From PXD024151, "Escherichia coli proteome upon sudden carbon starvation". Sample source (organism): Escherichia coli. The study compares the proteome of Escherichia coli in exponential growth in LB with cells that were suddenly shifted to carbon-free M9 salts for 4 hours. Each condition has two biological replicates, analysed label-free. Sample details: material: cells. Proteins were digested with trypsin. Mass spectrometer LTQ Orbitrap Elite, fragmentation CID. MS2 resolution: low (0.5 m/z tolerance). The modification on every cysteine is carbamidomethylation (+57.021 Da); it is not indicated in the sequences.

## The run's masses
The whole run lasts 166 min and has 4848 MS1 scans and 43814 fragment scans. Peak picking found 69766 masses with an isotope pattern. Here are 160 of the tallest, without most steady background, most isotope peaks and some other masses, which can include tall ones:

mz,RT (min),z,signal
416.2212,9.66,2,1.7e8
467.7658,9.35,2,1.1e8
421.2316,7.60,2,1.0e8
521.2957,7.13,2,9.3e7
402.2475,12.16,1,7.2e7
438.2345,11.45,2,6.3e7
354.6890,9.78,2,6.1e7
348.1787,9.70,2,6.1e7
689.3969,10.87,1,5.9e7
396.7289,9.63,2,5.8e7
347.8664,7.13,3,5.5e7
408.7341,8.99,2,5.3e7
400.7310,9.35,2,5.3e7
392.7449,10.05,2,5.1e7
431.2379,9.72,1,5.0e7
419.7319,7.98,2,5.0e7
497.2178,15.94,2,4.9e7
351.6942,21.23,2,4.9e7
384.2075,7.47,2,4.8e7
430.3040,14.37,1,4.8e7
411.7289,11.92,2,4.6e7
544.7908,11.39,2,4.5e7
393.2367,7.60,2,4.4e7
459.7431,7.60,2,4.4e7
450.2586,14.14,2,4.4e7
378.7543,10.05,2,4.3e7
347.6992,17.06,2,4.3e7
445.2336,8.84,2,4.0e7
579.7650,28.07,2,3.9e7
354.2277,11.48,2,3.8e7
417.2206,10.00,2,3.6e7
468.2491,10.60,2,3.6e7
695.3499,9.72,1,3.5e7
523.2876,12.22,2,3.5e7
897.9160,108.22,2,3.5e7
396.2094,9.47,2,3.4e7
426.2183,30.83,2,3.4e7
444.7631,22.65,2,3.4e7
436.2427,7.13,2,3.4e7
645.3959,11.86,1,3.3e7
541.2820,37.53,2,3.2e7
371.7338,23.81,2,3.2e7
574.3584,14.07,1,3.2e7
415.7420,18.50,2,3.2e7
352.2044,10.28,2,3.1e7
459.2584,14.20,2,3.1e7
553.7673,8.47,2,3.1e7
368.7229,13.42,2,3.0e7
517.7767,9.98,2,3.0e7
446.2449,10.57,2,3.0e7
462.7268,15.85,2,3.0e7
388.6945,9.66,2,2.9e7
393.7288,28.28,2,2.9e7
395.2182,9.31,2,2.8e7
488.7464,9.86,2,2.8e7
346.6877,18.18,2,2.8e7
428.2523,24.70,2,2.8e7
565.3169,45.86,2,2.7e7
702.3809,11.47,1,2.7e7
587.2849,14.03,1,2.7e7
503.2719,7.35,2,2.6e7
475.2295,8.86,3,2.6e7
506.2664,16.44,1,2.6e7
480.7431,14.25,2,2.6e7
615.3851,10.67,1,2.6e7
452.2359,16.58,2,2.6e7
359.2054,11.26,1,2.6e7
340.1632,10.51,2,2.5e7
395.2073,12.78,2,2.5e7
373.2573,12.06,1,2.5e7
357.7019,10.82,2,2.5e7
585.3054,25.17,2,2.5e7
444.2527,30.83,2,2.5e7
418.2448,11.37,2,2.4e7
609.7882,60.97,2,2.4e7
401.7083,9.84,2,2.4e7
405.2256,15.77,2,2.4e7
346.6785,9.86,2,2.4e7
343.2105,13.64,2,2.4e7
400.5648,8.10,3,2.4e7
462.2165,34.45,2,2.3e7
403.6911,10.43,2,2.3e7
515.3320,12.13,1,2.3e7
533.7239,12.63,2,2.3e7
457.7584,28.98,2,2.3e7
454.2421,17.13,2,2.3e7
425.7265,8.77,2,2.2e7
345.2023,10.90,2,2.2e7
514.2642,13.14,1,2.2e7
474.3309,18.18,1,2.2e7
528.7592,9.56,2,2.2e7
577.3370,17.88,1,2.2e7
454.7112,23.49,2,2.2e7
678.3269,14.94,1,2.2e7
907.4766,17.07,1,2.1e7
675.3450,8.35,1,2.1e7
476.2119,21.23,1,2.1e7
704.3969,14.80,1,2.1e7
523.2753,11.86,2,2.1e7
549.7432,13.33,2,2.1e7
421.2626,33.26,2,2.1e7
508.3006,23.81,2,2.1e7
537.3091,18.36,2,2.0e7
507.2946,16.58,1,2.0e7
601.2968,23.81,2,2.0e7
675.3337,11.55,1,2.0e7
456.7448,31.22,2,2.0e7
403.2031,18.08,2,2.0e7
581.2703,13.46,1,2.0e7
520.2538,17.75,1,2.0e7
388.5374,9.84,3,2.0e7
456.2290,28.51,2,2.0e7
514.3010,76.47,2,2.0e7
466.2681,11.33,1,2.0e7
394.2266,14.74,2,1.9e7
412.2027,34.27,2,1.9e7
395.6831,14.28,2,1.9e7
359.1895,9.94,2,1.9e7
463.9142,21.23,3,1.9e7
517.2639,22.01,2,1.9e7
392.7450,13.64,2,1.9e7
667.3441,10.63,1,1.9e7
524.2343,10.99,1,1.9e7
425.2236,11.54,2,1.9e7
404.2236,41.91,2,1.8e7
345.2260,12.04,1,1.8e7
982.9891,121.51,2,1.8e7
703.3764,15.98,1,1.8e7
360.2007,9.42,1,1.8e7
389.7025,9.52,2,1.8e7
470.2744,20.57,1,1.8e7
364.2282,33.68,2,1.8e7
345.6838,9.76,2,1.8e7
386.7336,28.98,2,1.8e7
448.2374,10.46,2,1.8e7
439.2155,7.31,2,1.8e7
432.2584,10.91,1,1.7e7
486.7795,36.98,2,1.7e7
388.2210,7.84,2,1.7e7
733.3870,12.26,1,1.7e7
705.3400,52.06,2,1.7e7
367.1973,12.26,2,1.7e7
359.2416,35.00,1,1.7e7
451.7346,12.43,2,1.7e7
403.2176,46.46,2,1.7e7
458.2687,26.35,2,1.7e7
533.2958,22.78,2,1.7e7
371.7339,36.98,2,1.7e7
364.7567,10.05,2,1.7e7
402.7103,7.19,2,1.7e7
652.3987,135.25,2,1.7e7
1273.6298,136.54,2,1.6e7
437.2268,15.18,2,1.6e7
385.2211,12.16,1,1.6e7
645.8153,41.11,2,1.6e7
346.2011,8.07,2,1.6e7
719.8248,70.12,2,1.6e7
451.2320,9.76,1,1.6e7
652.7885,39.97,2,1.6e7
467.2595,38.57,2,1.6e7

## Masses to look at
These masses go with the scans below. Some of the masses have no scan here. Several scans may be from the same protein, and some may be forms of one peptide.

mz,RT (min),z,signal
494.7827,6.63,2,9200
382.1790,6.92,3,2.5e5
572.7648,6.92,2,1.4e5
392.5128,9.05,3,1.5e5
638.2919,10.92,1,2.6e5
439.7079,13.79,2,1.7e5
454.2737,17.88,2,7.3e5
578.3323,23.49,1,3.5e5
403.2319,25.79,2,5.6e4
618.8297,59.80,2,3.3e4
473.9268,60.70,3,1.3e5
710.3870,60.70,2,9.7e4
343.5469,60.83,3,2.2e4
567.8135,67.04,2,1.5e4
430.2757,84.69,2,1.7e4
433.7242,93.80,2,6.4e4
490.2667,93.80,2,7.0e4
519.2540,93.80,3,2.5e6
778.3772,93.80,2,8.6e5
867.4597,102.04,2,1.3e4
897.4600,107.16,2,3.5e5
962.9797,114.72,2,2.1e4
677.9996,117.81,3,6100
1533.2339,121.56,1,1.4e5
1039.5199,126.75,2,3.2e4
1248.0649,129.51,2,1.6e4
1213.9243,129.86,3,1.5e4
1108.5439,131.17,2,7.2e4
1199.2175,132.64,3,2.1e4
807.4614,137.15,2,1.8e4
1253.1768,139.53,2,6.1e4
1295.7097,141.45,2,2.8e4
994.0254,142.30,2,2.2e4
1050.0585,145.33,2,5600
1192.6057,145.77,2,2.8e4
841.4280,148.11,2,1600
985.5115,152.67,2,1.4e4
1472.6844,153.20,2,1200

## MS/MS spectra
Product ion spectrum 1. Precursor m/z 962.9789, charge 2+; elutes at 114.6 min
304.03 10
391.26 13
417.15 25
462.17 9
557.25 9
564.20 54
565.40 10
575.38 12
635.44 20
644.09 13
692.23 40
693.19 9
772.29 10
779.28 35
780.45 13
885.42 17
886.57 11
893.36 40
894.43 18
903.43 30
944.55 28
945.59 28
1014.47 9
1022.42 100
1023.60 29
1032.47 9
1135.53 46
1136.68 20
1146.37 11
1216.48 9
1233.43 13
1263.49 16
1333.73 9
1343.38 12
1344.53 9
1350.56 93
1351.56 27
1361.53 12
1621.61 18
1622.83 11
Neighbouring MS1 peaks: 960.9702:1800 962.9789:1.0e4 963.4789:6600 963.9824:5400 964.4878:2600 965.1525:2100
Fragment matches: 304.03 y2 +ER, 417.15 y3 +I, 564.20 y4 +F, 635.44 y5 +A, 692.23 y6 +G, 779.28 y7 +S, 893.36 y8 +N, 1022.42 y9 +E, 1135.53 y10 +L, 1263.49 y11 +Q, 1350.56 y12 +S, 462.17 b4, 575.38 b5 +L, 903.43 b8 +SQL, 1032.47 b9 +E, 1146.37 b10 +N, 1233.43 b11 +S, 1361.53 b13 +GA, 1621.61 b15 +FI, 557.25 b5-H2O, 644.09 b6-H2O, 772.29 b7-H2O, 885.42 b8-H2O, 1014.47 b9-H2O, 1216.48 b11-NH3, 565.40 y4 isotope, 693.19 y6 isotope, 780.45 y7 isotope, 886.57 b8-H2O isotope, 894.43 y8 isotope, 1023.60 y9 isotope, 1136.68 y10 isotope, 1351.56 y12 isotope
Proposed peptide: MTQTLSQLENSGAFIER
Conf.: 99%
Not ruled out: nothing close

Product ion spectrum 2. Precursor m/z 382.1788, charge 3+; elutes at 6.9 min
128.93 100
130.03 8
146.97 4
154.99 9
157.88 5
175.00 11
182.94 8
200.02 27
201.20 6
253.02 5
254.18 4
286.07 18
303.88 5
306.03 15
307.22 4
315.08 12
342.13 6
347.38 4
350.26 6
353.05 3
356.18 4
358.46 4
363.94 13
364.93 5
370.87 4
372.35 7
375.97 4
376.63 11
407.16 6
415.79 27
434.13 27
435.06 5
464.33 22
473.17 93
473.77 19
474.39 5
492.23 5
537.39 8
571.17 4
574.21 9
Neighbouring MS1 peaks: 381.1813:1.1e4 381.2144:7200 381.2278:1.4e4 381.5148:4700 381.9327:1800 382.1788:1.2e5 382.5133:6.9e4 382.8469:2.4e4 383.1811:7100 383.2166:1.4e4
Fragment matches: 175.00 y1 +R, 306.03 y2 +M, 434.13 y3 +Q, 571.17 y4 +H, 286.07 y4++, 415.79 y7++ +SGD, 473.17 y8++ +D, 537.39 y9++ +K, 200.02 b2 +AK, 315.08 b3 +D, 574.21 b6 +SGD, 356.18 b7++ +H, 464.33 y8-H2O++, 435.06 y3 isotope
Proposed peptide: AKDSGDHQMR
Conf.: 99%
Not ruled out: nothing close

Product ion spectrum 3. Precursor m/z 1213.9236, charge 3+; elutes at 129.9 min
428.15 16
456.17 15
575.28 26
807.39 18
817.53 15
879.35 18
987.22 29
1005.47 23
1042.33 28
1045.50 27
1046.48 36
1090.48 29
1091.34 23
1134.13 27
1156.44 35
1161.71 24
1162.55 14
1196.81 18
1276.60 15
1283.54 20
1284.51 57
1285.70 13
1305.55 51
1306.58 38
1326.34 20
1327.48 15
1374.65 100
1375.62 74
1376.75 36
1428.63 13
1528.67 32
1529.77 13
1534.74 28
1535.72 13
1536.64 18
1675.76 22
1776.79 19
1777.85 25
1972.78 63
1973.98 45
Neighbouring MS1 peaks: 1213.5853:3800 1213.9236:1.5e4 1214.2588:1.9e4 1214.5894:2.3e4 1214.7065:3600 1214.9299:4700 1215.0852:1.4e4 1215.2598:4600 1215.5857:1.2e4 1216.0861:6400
Fragment matches: 575.28 y5, 1005.47 y9, 1305.55 y12 +GQD, 1534.74 y14 +TQ, 1090.48 b11, 1374.65 b15, 817.53 y7 or y15++, 1091.34 b11 isotope, 1306.58 y12 isotope, 1375.62 b15 isotope, 1535.72 y14 isotope
Proposed peptide: ALHEANAVGQVAGGVPAMCDGVTQGQDGMELSLLSR picked at isotope +1
Conf.: 50%
Not ruled out: ALHEAN(deam)AVGQVAGGVPAMCDGVTQGQDGMELSLLSR (5%)

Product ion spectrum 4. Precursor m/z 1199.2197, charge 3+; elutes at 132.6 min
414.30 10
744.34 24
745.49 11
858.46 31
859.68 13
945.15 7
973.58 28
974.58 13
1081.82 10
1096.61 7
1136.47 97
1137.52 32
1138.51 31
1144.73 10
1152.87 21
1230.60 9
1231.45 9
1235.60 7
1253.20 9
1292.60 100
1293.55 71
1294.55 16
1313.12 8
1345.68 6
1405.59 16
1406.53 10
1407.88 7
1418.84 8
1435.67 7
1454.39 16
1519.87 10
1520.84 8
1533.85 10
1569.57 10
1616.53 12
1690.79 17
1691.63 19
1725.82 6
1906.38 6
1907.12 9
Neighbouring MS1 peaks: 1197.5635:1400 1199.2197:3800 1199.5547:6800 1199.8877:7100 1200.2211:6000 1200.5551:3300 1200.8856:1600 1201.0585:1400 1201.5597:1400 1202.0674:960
Fragment matches: 744.34 y7, 858.46 y8 +N, 1136.47 y10 +YD, 1235.60 y11 +V, 1292.60 y12 +G, 1405.59 y13 +I, 1519.87 y14 +N, 1690.79 y16 +GN, 1081.82 y20++, 1345.68 y24++, 1533.85 y27++ +CSE, 1569.57 y28++ +A, 1152.87 b20++, 1230.60 b22++ +GV, 973.58 y9 or b17-NH3++, 745.49 y7 isotope, 1137.52 y10 isotope, 1293.55 y12 isotope, 1406.53 y13 isotope, 1520.84 y14 isotope, 1691.63 y16 isotope
Proposed peptide: ACQVACSEWNDIRDTVGNNIGVYDNPNDLSAK
Conf.: 90%
Not ruled out: nothing close

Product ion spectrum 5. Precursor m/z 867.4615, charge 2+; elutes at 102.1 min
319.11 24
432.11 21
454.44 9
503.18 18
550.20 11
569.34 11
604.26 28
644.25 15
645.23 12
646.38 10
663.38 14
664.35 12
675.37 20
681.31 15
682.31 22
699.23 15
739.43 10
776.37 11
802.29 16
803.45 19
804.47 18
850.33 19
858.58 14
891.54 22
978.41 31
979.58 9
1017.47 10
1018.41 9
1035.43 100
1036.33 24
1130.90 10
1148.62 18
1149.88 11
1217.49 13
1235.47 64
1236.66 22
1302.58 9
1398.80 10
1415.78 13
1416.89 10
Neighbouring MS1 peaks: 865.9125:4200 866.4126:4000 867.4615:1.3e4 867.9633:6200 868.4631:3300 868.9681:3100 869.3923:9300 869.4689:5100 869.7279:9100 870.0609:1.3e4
Fragment matches: 319.11 y3 +GSR, 432.11 y4 +L, 503.18 y5 +A, 604.26 y6 +T, 675.37 y7 +A, 776.37 y8 +T, 891.54 y9 +D, 978.41 y10 +S, 1035.43 y11 +G, 1148.62 y12 +L, 1235.47 y13 +S, 699.23 b7, 1302.58 b14, 1415.78 b15 +L, 1017.47 y11-H2O, 1217.49 y13-H2O, 569.34 b6-NH3, 681.31 b7-H2O, 682.31 b7-NH3, 739.43 b8-NH3, 858.58 precursor-H2O++, 979.58 y10 isotope, 1036.33 y11 isotope, 1236.66 y13 isotope, 1416.89 b15 isotope
Proposed peptide: ALNSLSLGSDTATALGSR
Conf.: 99%
Not ruled out: nothing close

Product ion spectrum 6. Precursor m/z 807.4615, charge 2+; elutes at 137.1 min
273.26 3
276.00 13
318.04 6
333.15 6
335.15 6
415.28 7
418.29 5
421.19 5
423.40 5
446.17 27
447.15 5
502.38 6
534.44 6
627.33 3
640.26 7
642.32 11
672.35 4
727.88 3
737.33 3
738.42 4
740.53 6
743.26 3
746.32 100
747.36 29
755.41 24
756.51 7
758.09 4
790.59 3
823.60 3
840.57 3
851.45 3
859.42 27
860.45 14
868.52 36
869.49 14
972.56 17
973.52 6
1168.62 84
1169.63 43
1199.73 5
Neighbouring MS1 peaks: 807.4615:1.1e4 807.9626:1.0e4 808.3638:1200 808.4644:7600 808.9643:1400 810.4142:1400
Fragment matches: 415.28 y4, 502.38 y5 +S, 746.32 y7 +PF, 859.42 y8 +L, 972.56 y9 +L, 1168.62 y11 +PV, 446.17 b4, 642.32 b6 +PV, 755.41 b7 +L, 868.52 b8 +L, 1199.73 b11 +PFS, 421.19 y8-H2O++, 737.33 b7-H2O, 738.42 b7-NH3, 851.45 b8-NH3, 418.29 a4, 840.57 a8, 447.15 b4 isotope, 747.36 y7 isotope, 756.51 b7 isotope, 860.45 y8 isotope, 869.49 b8 isotope, 973.52 y9 isotope, 1169.63 y11 isotope
Proposed peptide: LGFQPVLLPFSPNGK
Conf.: 99%
Not ruled out: nothing close

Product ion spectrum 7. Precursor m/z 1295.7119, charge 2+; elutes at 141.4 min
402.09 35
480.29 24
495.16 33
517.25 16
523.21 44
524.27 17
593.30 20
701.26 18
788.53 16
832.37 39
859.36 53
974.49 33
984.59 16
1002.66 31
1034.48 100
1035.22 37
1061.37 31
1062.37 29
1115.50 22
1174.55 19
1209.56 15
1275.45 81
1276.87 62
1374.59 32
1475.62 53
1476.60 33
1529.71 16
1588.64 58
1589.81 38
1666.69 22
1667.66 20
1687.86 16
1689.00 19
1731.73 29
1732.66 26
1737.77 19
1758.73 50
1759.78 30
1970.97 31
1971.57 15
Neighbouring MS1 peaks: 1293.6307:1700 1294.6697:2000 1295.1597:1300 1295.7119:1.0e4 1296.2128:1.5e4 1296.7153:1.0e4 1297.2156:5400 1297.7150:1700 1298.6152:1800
Fragment matches: 402.09 y4, 517.25 y5 +D, 701.26 y7 +LA, 859.36 y9 +AS, 1061.37 y11 +SD, 1174.55 y12 +L, 1275.45 y13 +T, 1374.59 y14 +V, 1475.62 y15 +T, 1588.64 y16 +L, 1687.86 y17 +V, 1758.73 y18 +A, 1970.97 y20 +PD, 1034.48 y21++ +P, 523.21 b5, 832.37 b8 +PPD, 1115.50 b11 +AVL, 1529.71 b15, 1731.73 b17 +SD, 495.16 a5, 974.49 y10 or a10, 524.27 b5 isotope, 1476.60 y15 isotope, 1589.81 y16 isotope, 1689.00 y17 isotope, 1732.66 b17 isotope, 1759.78 y18 isotope
Proposed peptide: (pyro)-QKVALPPDAVLTVTLSDASLADAPSK
Conf.: 99%
Not ruled out: nothing close

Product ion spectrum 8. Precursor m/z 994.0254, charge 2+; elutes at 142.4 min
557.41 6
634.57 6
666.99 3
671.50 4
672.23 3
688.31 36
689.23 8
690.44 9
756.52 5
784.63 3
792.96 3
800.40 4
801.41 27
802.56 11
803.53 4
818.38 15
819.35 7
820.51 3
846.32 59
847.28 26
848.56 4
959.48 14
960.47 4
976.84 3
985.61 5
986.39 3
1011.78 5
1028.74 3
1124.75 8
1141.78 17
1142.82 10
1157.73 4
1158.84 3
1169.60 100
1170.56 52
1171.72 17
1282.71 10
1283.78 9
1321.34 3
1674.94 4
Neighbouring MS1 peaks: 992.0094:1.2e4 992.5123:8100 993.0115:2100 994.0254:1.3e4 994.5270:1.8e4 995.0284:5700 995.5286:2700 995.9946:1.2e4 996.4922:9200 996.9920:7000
Fragment matches: 846.32 y8, 959.48 y9 +L, 1169.60 y11 +PL, 1282.71 y12 +L, 1674.94 y15 +FNM, 818.38 b7, 1028.74 b9 +PL, 1141.78 b10 +L, 557.41 b5-NH3, 688.31 b6-NH3, 800.40 b7-H2O, 801.41 b7-NH3, 1124.75 b10-NH3, 689.23 b6-NH3 isotope, 802.56 b7-NH3 isotope, 819.35 b7 isotope, 847.28 y8 isotope, 960.47 y9 isotope, 1142.82 b10 isotope, 1170.56 y11 isotope, 1283.78 y12 isotope
Proposed peptide: QLAFNMLPLLPDSEGSVR
Conf.: 90%
Not ruled out: nothing close

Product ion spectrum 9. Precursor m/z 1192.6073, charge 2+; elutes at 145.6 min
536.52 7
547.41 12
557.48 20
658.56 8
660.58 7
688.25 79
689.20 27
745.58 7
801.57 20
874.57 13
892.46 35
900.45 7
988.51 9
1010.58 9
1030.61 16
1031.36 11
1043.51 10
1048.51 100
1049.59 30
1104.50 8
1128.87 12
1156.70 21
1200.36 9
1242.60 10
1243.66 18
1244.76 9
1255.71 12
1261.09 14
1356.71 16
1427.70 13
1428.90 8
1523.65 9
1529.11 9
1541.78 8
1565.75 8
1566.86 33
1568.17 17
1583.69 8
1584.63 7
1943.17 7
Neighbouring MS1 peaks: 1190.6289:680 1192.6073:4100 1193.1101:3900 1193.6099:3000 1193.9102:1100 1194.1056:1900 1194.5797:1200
Fragment matches: 1048.51 y9, 1583.69 y14, 557.48 b5, 801.57 b7 +ML, 1030.61 y9-H2O, 1242.60 y11-H2O, 1243.66 y11-NH3, 1356.71 y12-NH3, 1565.75 y14-H2O, 1566.86 y14-NH3, 660.58 a6, 688.25 b6 or y5, 1049.59 y9 isotope, 1244.76 y11-NH3 isotope, 1584.63 y14 isotope
Proposed peptide: (pyro)-QLAFNMLPLLPDSEGSVREER
Conf.: 60%
Not ruled out: nothing close

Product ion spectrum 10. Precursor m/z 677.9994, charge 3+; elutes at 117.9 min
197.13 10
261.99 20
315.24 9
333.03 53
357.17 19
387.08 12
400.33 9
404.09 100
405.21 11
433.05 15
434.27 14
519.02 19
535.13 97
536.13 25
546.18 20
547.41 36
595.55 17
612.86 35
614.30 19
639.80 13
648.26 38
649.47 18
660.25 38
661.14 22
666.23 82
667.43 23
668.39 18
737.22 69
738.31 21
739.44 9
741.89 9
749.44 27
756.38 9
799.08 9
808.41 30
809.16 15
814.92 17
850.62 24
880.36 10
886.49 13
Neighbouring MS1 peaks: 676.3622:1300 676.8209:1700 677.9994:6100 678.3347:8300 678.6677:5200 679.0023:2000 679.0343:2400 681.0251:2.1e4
Fragment matches: 261.99 y2 +SR, 333.03 y3 +A, 404.09 y4 +A, 535.13 y5 +M, 666.23 y6 +M, 737.22 y7 +A, 808.41 y8 +A, 756.38 b7, 612.86 b12++, 648.26 b13++ +A, 749.44 b15++ +AM, 814.92 b16++ +M, 850.62 b17++ +A, 387.08 y4-NH3, 405.21 y4 isotope, 536.13 y5 isotope, 667.43 y6 isotope, 738.31 y7 isotope
Proposed peptide: ATDLHFASPVNAAAMMAASR
Conf.: 90%
Not ruled out: nothing close

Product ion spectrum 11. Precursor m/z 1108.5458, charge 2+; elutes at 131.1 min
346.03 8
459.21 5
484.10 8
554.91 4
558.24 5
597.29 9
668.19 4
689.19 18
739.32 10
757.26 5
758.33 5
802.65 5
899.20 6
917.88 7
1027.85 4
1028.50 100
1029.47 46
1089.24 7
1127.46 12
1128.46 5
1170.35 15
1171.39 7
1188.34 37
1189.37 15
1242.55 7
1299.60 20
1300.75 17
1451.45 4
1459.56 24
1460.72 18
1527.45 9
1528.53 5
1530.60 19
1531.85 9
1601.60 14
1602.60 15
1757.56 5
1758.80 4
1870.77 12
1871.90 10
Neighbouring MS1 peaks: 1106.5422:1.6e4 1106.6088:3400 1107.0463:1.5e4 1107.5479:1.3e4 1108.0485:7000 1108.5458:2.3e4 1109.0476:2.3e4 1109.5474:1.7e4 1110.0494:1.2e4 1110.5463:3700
Fragment matches: 346.03 y4, 459.21 y5 +I, 558.24 y6 +V, 689.19 y7 +M, 1028.50 y10 +PEI, 1127.46 y11 +V, 1242.55 y12 +D, 1299.60 y13 +G, 1459.56 y14 +C, 1530.60 y15 +A, 1601.60 y16 +A, 757.26 b8, 1089.24 b11 +CGD, 1188.34 b12 +V, 1527.45 b15 +PEI, 1757.56 b17 +MV, 1870.77 b18 +I, 484.10 b5-H2O, 597.29 b6-H2O, 668.19 b7-H2O, 739.32 b8-H2O, 899.20 b9-H2O, 1170.35 b12-H2O, 1029.47 y10 isotope, 1128.46 y11 isotope, 1189.37 b12 isotope, 1300.75 y13 isotope, 1460.72 y14 isotope, 1528.53 b15 isotope, 1602.60 y16 isotope, 1871.90 b18 isotope
Proposed peptide: SVDEAIAACGDVPEIMVIGGGR
Conf.: 99%
Not ruled out: nothing close

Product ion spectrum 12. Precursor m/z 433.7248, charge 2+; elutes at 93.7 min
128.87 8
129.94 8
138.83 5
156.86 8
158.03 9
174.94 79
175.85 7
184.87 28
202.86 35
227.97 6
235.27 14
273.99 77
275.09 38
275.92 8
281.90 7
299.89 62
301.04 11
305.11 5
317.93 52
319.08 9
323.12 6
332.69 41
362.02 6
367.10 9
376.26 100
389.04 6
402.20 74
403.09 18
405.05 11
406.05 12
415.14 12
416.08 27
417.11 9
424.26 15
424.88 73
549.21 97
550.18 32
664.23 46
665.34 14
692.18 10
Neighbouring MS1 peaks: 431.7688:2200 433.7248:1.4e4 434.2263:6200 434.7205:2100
Fragment matches: 273.99 y2 +VR, 402.20 y3 +K, 549.21 y4 +F, 664.23 y5 +D, 332.69 y5++, 376.26 y6++ +S, 202.86 b2 +DS, 317.93 b3 +D, 692.18 b6 +FKV, 158.03 y1-NH3, 367.10 y6-H2O++, 184.87 b2-H2O, 299.89 b3-H2O, 174.94 y1 or a2, 424.88 precursor-H2O++, 403.09 y3 isotope, 550.18 y4 isotope, 665.34 y5 isotope
Proposed peptide: DSDFKVR
Conf.: 99%
Not ruled out: nothing close

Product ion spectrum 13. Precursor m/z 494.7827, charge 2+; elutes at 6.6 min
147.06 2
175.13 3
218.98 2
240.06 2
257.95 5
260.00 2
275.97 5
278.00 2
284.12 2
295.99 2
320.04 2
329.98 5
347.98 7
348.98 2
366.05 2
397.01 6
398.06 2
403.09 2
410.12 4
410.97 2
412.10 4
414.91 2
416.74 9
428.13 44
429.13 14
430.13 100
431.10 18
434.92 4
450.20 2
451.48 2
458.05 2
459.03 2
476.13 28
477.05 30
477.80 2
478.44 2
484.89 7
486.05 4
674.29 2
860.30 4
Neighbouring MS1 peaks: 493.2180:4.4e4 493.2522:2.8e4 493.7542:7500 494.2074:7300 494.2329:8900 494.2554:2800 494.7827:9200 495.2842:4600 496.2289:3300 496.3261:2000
Fragment matches: 175.13 y1 +R, 674.29 y6, 860.30 y8 +GE
Proposed peptide: KGESANVKR
Conf.: 50%
Not ruled out: QSAKAAREK (15%)
Different peptides fit this precursor.

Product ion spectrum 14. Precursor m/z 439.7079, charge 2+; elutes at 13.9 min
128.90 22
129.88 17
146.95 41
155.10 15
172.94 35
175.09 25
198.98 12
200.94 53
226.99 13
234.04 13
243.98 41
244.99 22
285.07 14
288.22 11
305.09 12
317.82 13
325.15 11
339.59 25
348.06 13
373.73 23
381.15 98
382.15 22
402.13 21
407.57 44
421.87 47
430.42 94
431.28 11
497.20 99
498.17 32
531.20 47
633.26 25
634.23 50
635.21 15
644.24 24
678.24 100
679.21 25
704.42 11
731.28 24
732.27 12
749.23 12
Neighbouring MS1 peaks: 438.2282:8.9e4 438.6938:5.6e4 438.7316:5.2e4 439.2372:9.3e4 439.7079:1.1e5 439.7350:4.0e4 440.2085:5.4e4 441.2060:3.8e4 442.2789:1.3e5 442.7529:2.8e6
Fragment matches: 175.09 y1 +R, 288.22 y2 +L, 402.13 y3 +N, 531.20 y4 +E, 678.24 y5 +M(ox), 339.59 y5++, 200.94 b2 +AE, 348.06 b3 +M(ox), 172.94 a2, 430.42 precursor-H2O++, 679.21 y5 isotope
Proposed peptide: AEM(ox)ENLR
Conf.: 99%
Not ruled out: nothing close

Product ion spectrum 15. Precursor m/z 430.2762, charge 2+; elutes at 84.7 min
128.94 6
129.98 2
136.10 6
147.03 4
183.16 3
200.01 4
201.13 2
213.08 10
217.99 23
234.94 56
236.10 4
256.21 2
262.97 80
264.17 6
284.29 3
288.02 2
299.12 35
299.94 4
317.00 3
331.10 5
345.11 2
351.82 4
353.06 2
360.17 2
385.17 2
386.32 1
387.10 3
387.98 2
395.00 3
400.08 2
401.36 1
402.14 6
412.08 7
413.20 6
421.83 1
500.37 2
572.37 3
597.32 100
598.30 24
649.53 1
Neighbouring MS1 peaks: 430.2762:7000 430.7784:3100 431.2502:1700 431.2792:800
Fragment matches: 288.02 y2 +LR, 387.10 y3 +V, 597.32 y5 +PL, 299.12 y5++, 262.97 b2 +YV, 360.17 b3 +P, 572.37 b5 +LV, 234.94 a2, 598.30 y5 isotope
Proposed peptide: YVPLVLR
Conf.: 95%
Not ruled out: nothing close

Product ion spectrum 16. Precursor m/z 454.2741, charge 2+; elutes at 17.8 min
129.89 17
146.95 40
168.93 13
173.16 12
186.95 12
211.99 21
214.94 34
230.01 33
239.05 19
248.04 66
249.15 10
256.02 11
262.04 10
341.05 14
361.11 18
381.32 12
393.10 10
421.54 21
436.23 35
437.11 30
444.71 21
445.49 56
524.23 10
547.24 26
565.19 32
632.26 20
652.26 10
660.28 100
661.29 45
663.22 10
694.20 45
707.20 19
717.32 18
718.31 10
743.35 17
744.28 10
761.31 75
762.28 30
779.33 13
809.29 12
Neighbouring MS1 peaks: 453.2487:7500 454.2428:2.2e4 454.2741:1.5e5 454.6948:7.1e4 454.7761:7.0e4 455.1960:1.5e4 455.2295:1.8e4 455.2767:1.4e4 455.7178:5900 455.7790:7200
Fragment matches: 146.95 y1 +K, 248.04 y2 +T, 361.11 y3 +L, 524.23 y4 +Y, 652.26 y5 +Q, 256.02 b2 +VR, 547.24 b4 +QY, 660.28 b5 +L, 761.31 b6 +T, 230.01 y2-H2O, 239.05 b2-NH3, 743.35 b6-H2O, 632.26 a5, 445.49 precursor-H2O++, 661.29 b5 isotope, 762.28 b6 isotope
Proposed peptide: VRQYLTK
Conf.: 99%
Not ruled out: nothing close

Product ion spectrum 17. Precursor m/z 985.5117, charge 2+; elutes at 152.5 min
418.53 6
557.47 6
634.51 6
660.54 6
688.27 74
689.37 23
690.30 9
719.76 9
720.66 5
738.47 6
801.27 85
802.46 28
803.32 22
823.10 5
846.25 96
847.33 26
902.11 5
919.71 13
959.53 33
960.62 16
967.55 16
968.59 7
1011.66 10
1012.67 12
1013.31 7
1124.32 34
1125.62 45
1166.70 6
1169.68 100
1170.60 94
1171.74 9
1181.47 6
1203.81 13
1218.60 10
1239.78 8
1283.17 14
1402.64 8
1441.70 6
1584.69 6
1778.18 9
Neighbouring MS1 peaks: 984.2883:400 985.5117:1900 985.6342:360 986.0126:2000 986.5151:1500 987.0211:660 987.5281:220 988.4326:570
Against scan 8, this peptide measures about 17.03 Da lighter. The peaks in common include that scan's y8, y9 and y11. Shifted by that mass: that scan's b7 to 801.27, b9 to 1011.66.
Fragment matches: 418.53 y4, 634.51 y6 +SE, 846.25 y8 +PD, 959.53 y9 +L, 1169.68 y11 +PL, 557.47 b5, 688.27 b6 +M, 801.27 b7 +L, 1011.66 b9 +PL, 1203.81 b11-H2O, 689.37 b6 isotope, 802.46 b7 isotope, 847.33 y8 isotope, 960.62 y9 isotope
Proposed peptide: (pyro)-QLAFNMLPLLPDSEGSVR
Conf.: 90%
Not ruled out: nothing close

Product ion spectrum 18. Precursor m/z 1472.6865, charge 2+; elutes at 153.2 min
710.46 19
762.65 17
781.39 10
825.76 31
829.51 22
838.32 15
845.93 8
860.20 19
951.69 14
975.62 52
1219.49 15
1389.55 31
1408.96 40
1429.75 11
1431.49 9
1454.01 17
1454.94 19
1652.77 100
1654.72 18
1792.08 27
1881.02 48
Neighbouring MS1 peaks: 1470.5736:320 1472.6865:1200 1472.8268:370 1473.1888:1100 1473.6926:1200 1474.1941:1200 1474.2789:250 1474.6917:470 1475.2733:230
Fragment matches: 975.62 y9, 1652.77 y15, 1881.02 y17 +DI, 710.46 b7, 838.32 b8 +Q, 951.69 b9 +I
Proposed peptide: (pyro)-QQVENGAQIIDINMDEGMLDAEAAMVR
Conf.: 60%
Not ruled out: nothing close

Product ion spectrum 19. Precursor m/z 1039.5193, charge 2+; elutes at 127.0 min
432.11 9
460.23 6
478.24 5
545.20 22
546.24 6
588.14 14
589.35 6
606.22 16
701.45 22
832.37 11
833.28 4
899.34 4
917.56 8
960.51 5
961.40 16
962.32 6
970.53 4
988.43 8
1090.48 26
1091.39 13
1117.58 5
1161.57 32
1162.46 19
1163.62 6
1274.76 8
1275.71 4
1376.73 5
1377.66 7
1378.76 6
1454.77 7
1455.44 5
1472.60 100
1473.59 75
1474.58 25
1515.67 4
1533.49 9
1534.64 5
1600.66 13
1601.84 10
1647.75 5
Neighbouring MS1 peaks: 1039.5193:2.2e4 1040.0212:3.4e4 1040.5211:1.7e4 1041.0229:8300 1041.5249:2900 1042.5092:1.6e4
Fragment matches: 701.45 y7, 1090.48 y11, 1161.57 y12 +A, 917.56 b8, 988.43 b9 +A, 1377.66 b13, 1647.75 y16-NH3, 899.34 b8-H2O, 970.53 b9-H2O, 960.51 a9, 1091.39 y11 isotope, 1162.46 y12 isotope, 1378.76 b13 isotope
Proposed peptide: GLRSREM(ox)AAAGNFGGSVPER
Conf.: 90%
Not ruled out: nothing close

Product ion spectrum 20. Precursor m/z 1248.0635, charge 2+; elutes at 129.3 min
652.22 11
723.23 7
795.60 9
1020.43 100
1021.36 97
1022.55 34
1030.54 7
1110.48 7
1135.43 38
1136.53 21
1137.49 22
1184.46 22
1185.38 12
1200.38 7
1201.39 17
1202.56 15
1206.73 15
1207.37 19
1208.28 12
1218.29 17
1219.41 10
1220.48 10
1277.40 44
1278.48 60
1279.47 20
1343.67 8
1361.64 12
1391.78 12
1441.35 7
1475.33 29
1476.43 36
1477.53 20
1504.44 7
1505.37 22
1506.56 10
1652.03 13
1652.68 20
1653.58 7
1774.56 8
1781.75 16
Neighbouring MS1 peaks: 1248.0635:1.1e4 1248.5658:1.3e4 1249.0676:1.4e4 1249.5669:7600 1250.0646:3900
Fragment matches: 652.22 y5, 723.23 y6 +A, 1020.43 y9 +PEA, 1135.43 y10 +D, 1206.73 y11 +A, 1277.40 y12 +A, 1504.44 y14 +NI, 1218.29 b11, 1475.33 b14 +AAD, 1200.38 b11-H2O, 1201.39 b11-NH3, 1343.67 b13-NH3, 1136.53 y10 isotope, 1202.56 b11-NH3 isotope, 1219.41 b11 isotope
Proposed peptide: GNCTPNAEFNIAADPEAAACVFR
Conf.: 90%
Not ruled out: nothing close

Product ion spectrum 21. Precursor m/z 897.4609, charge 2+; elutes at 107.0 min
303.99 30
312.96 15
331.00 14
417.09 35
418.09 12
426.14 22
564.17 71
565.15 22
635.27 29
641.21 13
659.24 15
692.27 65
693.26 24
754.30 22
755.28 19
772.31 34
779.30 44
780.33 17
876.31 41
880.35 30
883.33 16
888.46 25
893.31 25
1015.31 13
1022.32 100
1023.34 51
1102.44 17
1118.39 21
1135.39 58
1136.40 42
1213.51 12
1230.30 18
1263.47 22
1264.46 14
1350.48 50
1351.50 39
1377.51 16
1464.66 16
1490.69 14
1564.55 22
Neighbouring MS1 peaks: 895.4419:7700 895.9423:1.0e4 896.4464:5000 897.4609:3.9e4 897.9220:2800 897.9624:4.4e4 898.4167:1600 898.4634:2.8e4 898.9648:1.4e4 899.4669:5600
Relative to scan 1, this peptide measures about 131.04 Da lighter. Shared peaks include scan 1's y5, y6, y7, y8, y9, y10, y11 and y12. Moved by the same mass: that scan's b4 to 331.00 (b3 here), b8 to 772.31 (b7 here), b10 to 1015.31 (b9 here), b11 to 1102.44 (b10 here), b15 to 1490.69 (b14 here).
Fragment matches: 303.99 y2 +ER, 417.09 y3 +I, 564.17 y4 +F, 635.27 y5 +A, 692.27 y6 +G, 779.30 y7 +S, 893.31 y8 +N, 1022.32 y9 +E, 1135.39 y10 +L, 1263.47 y11 +Q, 1350.48 y12 +S, 1564.55 y14 +TL, 331.00 b3 +TQT, 659.24 b6 +LSQ, 772.31 b7 +L, 1015.31 b9 +EN, 1102.44 b10 +S, 1377.51 b13 +GAF, 1490.69 b14 +I, 876.31 y8-NH3, 1118.39 y10-NH3, 312.96 b3-H2O, 426.14 b4-H2O, 641.21 b6-H2O, 754.30 b7-H2O, 883.33 b8-H2O, 1213.51 b12-NH3, 888.46 precursor-H2O++, 418.09 y3 isotope, 565.15 y4 isotope, 693.26 y6 isotope, 780.33 y7 isotope, 1023.34 y9 isotope, 1136.40 y10 isotope, 1264.46 y11 isotope, 1351.50 y12 isotope
Proposed peptide: TQTLSQLENSGAFIER
Conf.: 99%
Not ruled out: nothing close

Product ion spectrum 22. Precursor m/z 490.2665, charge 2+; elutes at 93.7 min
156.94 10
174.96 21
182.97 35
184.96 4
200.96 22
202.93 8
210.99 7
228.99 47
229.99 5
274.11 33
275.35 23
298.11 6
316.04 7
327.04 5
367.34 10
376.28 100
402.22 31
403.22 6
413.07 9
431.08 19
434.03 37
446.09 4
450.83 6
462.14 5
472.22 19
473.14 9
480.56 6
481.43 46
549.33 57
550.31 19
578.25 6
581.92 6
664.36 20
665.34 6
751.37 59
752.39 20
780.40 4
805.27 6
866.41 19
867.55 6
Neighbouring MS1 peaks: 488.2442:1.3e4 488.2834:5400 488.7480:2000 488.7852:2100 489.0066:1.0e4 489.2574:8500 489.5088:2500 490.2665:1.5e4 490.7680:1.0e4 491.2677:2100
Relative to scan 12, this peptide measures about 113.08 Da heavier. The two peak together, so the shorter may have broken off the longer in the ion source. Shared peaks include scan 12's y2, y3, y4, y5 and y6++. Moved by the same mass: that scan's b2 to 316.04 (b3 here), b3 to 431.08 (b4 here), b6 to 805.27 (b7 here).
Fragment matches: 174.96 y1 +R, 274.11 y2 +V, 402.22 y3 +K, 549.33 y4 +F, 664.36 y5 +D, 751.37 y6 +S, 376.28 y6++, 866.41 y7 +D, 434.03 y7++, 228.99 b2 +LD, 316.04 b3 +S, 431.08 b4 +D, 578.25 b5 +F, 805.27 b7 +KV, 367.34 y6-H2O++, 210.99 b2-H2O, 298.11 b3-H2O, 413.07 b4-H2O, 200.96 a2, 481.43 precursor-H2O++, 403.22 y3 isotope, 550.31 y4 isotope, 665.34 y5 isotope, 752.39 y6 isotope, 867.55 y7 isotope
Proposed peptide: LDSDFKVR
Conf.: 99%
Not ruled out: nothing close

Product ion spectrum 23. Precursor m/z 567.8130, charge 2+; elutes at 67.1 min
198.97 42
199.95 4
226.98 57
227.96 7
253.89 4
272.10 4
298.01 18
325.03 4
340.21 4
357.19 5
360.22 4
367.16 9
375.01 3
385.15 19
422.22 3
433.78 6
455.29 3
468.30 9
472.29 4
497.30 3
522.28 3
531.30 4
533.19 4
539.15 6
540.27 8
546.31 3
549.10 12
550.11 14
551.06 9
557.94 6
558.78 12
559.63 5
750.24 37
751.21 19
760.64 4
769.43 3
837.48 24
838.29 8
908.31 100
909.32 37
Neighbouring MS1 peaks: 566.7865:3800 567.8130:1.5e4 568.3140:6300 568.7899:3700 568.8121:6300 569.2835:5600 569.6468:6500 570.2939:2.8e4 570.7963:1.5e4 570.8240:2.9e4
Fragment matches: 375.01 y3 +ISR, 750.24 y6 +PDY, 837.48 y7 +S, 908.31 y8 +A, 226.98 b2 +II, 298.01 b3 +A, 385.15 b4 +S, 367.16 b4-H2O, 198.97 a2, 558.78 precursor-H2O++, 751.21 y6 isotope, 838.29 y7 isotope, 909.32 y8 isotope
Proposed peptide: IIASPDYISR
Conf.: 90%
Not ruled out: nothing close

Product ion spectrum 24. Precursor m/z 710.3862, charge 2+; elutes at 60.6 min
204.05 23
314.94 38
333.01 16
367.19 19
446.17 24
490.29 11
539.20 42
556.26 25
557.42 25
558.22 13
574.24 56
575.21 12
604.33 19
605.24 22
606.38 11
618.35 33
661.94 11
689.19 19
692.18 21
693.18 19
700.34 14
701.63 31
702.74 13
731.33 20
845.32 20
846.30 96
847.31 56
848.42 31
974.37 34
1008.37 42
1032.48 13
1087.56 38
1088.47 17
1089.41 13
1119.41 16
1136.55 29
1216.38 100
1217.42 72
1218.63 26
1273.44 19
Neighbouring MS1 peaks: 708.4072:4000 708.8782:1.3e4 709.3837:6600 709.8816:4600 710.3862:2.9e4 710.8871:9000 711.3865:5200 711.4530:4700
Fragment matches: 204.05 y2 +GK, 333.01 y3 +E, 446.17 y4 +L, 574.24 y5 +Q, 689.19 y6 +D, 845.32 y7 +R, 1008.37 y8 +Y, 1136.55 y9 +Q, 618.35 y10++ +V, 575.21 b5, 731.33 b6 +R, 846.30 b7 +D, 974.37 b8 +Q, 1087.56 b9 +L, 1216.38 b10 +E, 1273.44 b11 +G, 556.26 y5-H2O, 1119.41 y9-NH3, 701.63 precursor-H2O++, 847.31 b7 isotope, 1088.47 b9 isotope, 1217.42 b10 isotope
Proposed peptide: ALVQYRDQLEGK
Conf.: 99%
Not ruled out: nothing close

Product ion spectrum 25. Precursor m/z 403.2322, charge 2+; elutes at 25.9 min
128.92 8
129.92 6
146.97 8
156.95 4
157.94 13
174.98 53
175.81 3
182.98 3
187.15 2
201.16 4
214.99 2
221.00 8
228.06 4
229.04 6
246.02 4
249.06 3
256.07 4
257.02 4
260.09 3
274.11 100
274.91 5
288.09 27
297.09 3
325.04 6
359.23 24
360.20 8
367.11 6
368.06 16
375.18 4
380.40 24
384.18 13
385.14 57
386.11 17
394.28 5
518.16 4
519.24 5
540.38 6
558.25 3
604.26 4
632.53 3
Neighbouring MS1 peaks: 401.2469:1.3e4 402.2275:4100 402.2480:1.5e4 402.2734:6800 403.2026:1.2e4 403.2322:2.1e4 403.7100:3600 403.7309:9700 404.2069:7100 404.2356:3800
Fragment matches: nothing assigned
Proposed peptide: no confident match

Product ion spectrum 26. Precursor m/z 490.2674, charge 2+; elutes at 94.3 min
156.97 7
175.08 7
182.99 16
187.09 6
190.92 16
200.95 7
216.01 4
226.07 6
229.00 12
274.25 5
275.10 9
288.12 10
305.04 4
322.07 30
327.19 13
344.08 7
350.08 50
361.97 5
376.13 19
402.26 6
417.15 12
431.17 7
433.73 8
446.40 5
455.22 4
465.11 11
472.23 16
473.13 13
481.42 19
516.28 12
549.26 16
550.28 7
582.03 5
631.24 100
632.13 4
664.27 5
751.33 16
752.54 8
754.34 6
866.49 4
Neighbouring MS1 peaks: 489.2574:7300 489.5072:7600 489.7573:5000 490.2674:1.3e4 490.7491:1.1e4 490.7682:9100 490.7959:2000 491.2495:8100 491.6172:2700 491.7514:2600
The same precursor as scan 22. Shared peaks include scan 22's y2, y3, y4, y5, y6, y6++, y7 and y7++.
Fragment matches: 175.08 y1 +R, 274.25 y2 +V, 402.26 y3 +K, 549.26 y4 +F, 275.10 y4++, 664.27 y5 +D, 751.33 y6 +S, 376.13 y6++, 866.49 y7 +D, 433.73 y7++, 229.00 b2 +LD, 431.17 b4 +SD, 156.97 y1-H2O, 200.95 a2, 288.12 a3, 481.42 precursor-H2O++
Proposed peptide: LDSDFKVR
Conf.: 99%
Not ruled out: nothing close

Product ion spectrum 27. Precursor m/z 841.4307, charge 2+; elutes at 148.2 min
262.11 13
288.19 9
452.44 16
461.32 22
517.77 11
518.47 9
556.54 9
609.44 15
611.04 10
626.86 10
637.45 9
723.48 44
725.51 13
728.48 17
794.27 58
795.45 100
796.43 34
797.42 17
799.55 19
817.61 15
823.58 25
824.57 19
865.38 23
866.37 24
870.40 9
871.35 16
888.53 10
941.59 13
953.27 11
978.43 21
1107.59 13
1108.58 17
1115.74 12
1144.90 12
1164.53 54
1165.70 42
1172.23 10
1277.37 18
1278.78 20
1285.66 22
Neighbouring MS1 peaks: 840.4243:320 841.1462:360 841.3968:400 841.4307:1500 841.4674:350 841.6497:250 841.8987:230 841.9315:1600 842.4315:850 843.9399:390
Fragment matches: 262.11 y2 +DK, 461.32 y4 +AQ, 723.48 y6 +DF, 794.27 y7 +A, 865.38 y8 +A, 978.43 y9 +I, 1107.59 y10 +E, 1164.53 y11 +G, 1277.37 y12 +L, 518.47 b5, 817.61 b8 +GEI, 888.53 b9 +A, 288.19 b3-H2O, 799.55 b8-H2O, 870.40 b9-H2O, 941.59 b10-H2O, 1165.70 y11 isotope
Proposed peptide: FASVLGEIAADFAQDK
Conf.: 99%
Not ruled out: nothing close

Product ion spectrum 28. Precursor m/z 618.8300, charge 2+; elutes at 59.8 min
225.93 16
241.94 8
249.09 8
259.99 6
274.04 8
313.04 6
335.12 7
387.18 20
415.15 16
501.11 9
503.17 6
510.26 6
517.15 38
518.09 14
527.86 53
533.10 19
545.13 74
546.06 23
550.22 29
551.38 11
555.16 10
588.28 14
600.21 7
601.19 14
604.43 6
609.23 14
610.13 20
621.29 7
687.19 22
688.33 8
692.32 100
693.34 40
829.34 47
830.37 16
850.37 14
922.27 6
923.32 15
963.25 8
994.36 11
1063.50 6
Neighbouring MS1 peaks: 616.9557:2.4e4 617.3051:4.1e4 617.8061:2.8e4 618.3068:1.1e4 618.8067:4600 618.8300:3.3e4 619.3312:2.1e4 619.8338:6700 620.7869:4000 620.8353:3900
Fragment matches: 274.04 y2 +VR, 387.18 y3 +L, 550.22 y4 +Y, 621.29 y5 +A, 692.32 y6 +A, 829.34 y7 +H, 415.15 y7++, 527.86 y9++ +PQ, 545.13 b5, 687.19 b7 +AA, 850.37 b8 +Y, 963.25 b9 +L, 517.15 a5, 546.06 b5 isotope, 551.38 y4 isotope, 688.33 b7 isotope, 693.34 y6 isotope, 830.37 y7 isotope
Proposed peptide: (pyro)-QAPQHAAYLVR
Conf.: 99%
Not ruled out: nothing close

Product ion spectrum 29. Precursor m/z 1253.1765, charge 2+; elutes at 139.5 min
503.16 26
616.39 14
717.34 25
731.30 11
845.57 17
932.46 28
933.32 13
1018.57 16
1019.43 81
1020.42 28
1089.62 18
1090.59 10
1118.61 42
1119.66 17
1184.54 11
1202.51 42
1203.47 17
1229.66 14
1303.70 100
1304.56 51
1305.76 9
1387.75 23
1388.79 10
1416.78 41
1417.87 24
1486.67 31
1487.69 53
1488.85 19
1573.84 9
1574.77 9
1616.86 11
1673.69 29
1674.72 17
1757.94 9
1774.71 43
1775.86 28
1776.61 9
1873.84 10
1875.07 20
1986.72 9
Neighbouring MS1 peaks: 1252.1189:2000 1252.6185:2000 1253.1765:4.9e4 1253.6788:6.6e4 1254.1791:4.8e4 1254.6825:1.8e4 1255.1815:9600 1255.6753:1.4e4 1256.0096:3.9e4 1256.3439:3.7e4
Fragment matches: 503.16 y4, 616.39 y5 +L, 717.34 y6 +T, 845.57 y7 +Q, 932.46 y8 +S, 1019.43 y9 +S, 1118.61 y10 +V, 1303.70 y12 +GQ, 1416.78 y13 +L, 1487.69 y14 +A, 1616.86 y15 +E, 1673.69 y16 +G, 1774.71 y17 +T, 1873.84 y18 +V, 1986.72 y19 +L, 731.30 b7, 1018.57 b10 +TGE, 1089.62 b11 +A, 1202.51 b12 +L, 1387.75 b14 +GQ, 1486.67 b15 +V, 1573.84 b16 +S, 1229.66 y11-NH3, 1757.94 y17-NH3, 1184.54 b12-H2O, 933.32 y8 isotope, 1020.42 y9 isotope, 1090.59 b11 isotope, 1119.66 y10 isotope, 1203.47 b12 isotope, 1304.56 y12 isotope, 1388.79 b14 isotope, 1417.87 y13 isotope, 1488.85 y14 isotope, 1574.77 b16 isotope, 1674.72 y16 isotope, 1775.86 y17 isotope
Proposed peptide: YGVQALVTGEALGQVSSQTLTNLR
Conf.: 99%
Not ruled out: nothing close

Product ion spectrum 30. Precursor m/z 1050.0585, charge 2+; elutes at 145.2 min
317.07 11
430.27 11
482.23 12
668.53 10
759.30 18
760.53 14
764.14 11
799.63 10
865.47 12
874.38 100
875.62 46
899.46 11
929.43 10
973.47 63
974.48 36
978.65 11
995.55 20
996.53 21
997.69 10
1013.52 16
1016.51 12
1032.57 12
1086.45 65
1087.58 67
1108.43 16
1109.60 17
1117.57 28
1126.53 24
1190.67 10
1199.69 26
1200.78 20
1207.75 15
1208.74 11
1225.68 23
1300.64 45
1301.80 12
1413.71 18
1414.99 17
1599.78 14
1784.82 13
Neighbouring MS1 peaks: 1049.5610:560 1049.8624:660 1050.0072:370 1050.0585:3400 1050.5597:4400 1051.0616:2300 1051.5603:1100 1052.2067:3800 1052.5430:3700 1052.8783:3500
Fragment matches: 317.07 y3 +AAR, 430.27 y4 +L, 759.30 y7 +EAE, 874.38 y8 +D, 973.47 y9 +V, 1086.45 y10 +L, 1199.69 y11 +L, 1300.64 y12 +T, 1413.71 y13 +L, 1599.78 y15 +GE, 1013.52 b10, 1126.53 b11 +L, 1225.68 b12 +V, 482.23 b5-H2O, 995.55 b10-H2O, 996.53 b10-NH3, 1109.60 b11-NH3, 974.48 y9 isotope, 997.69 b10-NH3 isotope, 1200.78 y11 isotope, 1301.80 y12 isotope
Proposed peptide: VNGQTGELTLLVDEAELAAR
Conf.: 99%
Not ruled out: nothing close

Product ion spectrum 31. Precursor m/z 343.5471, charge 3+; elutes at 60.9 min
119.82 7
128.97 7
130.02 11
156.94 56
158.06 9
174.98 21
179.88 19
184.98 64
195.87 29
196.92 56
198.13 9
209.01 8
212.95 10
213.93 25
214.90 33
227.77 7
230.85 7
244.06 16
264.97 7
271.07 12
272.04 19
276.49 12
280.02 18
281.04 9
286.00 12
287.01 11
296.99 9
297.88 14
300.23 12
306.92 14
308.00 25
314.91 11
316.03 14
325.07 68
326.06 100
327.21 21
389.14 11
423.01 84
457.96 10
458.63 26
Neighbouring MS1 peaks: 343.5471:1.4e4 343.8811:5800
Fragment matches: 174.98 y1 +R, 389.14 y3 +LT, 230.85 y4++ +A, 423.01 y7++ +IRD, 184.98 b2 +LA, 227.77 b4++ +IR, 156.94 a2 or y1-H2O
Proposed peptide: LAIRDALTR
Conf.: 99%
Not ruled out: nothing close

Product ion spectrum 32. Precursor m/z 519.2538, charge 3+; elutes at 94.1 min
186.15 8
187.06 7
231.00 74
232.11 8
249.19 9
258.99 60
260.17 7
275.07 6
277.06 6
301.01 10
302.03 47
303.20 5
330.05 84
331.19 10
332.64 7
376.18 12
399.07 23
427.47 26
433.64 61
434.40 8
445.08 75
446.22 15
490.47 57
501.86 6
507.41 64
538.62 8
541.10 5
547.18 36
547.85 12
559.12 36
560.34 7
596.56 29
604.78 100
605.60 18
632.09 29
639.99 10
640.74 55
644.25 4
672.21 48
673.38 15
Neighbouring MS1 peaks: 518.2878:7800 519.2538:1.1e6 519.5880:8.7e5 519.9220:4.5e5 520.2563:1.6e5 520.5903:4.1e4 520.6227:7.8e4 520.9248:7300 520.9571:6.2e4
Fragment matches: 332.64 y5++, 376.18 y6++ +S, 433.64 y7++ +D, 490.47 y8++ +L, 547.18 y9++ +N, 604.78 y10++ +D, 640.74 y11++ +A, 427.47 y11+++, 277.06 b2 +EF, 249.19 a2
Proposed peptide: EFADNLDSDFKVR
Conf.: 99%
Not ruled out: nothing close

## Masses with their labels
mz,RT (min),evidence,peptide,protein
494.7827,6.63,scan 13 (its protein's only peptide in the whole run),KGESANVKR (uncertain),"yhfZ, if the peptide is right (rests on one peptide)"
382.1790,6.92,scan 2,AKDSGDHQMR,mipA
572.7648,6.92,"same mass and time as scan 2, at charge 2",AKDSGDHQMR,mipA
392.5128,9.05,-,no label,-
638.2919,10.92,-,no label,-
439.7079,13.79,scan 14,AEM(ox)ENLR,grpE
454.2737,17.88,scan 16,VRQYLTK,rpsC
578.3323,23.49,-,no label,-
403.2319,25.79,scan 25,no label,-
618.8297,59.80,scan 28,(pyro)-QAPQHAAYLVR,gppA
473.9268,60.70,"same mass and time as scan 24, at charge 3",ALVQYRDQLEGK,thiI
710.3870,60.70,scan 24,ALVQYRDQLEGK,thiI
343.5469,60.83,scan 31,LAIRDALTR,thiI
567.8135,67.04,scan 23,IIASPDYISR,yafC
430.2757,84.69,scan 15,YVPLVLR,solA
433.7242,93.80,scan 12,DSDFKVR,rpsC
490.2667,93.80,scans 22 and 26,LDSDFKVR,rpsC
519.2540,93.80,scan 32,EFADNLDSDFKVR,rpsC
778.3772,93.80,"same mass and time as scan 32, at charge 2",EFADNLDSDFKVR,rpsC
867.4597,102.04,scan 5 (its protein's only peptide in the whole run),ALNSLSLGSDTATALGSR,fepD (rests on one peptide)
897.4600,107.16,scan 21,TQTLSQLENSGAFIER,gcvP
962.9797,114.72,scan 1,MTQTLSQLENSGAFIER,gcvP
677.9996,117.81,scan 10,ATDLHFASPVNAAAMMAASR,menF
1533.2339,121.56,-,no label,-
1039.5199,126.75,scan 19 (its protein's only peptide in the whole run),GLRSREM(ox)AAAGNFGGSVPER,Uncharacterized protein (A0AAN1AP01) (rests on one peptide)
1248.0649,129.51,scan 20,GNCTPNAEFNIAADPEAAACVFR,rihC
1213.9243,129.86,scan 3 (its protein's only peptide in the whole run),ALHEANAVGQVAGGVPAMCDGVTQGQDGMELSLLSR picked at isotope +1 (uncertain),"edd, if the peptide is right (rests on one peptide)"
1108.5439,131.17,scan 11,SVDEAIAACGDVPEIMVIGGGR,folA
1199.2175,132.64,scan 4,ACQVACSEWNDIRDTVGNNIGVYDNPNDLSAK,fdoH
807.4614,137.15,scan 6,LGFQPVLLPFSPNGK,ydiJ
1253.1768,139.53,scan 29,YGVQALVTGEALGQVSSQTLTNLR,thiI
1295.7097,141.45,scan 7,(pyro)-QKVALPPDAVLTVTLSDASLADAPSK,ybaY
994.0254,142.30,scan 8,QLAFNMLPLLPDSEGSVR,usg
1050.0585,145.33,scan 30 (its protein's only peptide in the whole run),VNGQTGELTLLVDEAELAAR,edd (rests on one peptide)
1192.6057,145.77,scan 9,(pyro)-QLAFNMLPLLPDSEGSVREER (uncertain),"usg, if the peptide is right"
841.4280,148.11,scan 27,FASVLGEIAADFAQDK,solA
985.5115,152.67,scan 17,(pyro)-QLAFNMLPLLPDSEGSVR,usg
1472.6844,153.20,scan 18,(pyro)-QQVENGAQIIDINMDEGMLDAEAAMVR (uncertain),"metH, if the peptide is right"

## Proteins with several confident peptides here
- Scans 1 and 21: 2 peptides of Glycine dehydrogenase (decarboxylating) (gcvP, Q8XD33). These scans cover residues 1-17 of its 957 residues.
- Scans 12, 16, 22, 26 and 32: 4 peptides of Small ribosomal subunit protein uS3 (rpsC, P0A7V5). These scans cover residues 28-45 of its 233 residues.
- Scans 15 and 27: 2 peptides of N-methyl-L-tryptophan oxidase (solA, P40874). These scans cover residues 60-66 and 342-357 of its 372 residues.
- Scans 24, 29 and 31: 3 peptides of tRNA sulfurtransferase (thiI, P77718). These scans cover residues 61-69, 94-105 and 279-302 of its 482 residues.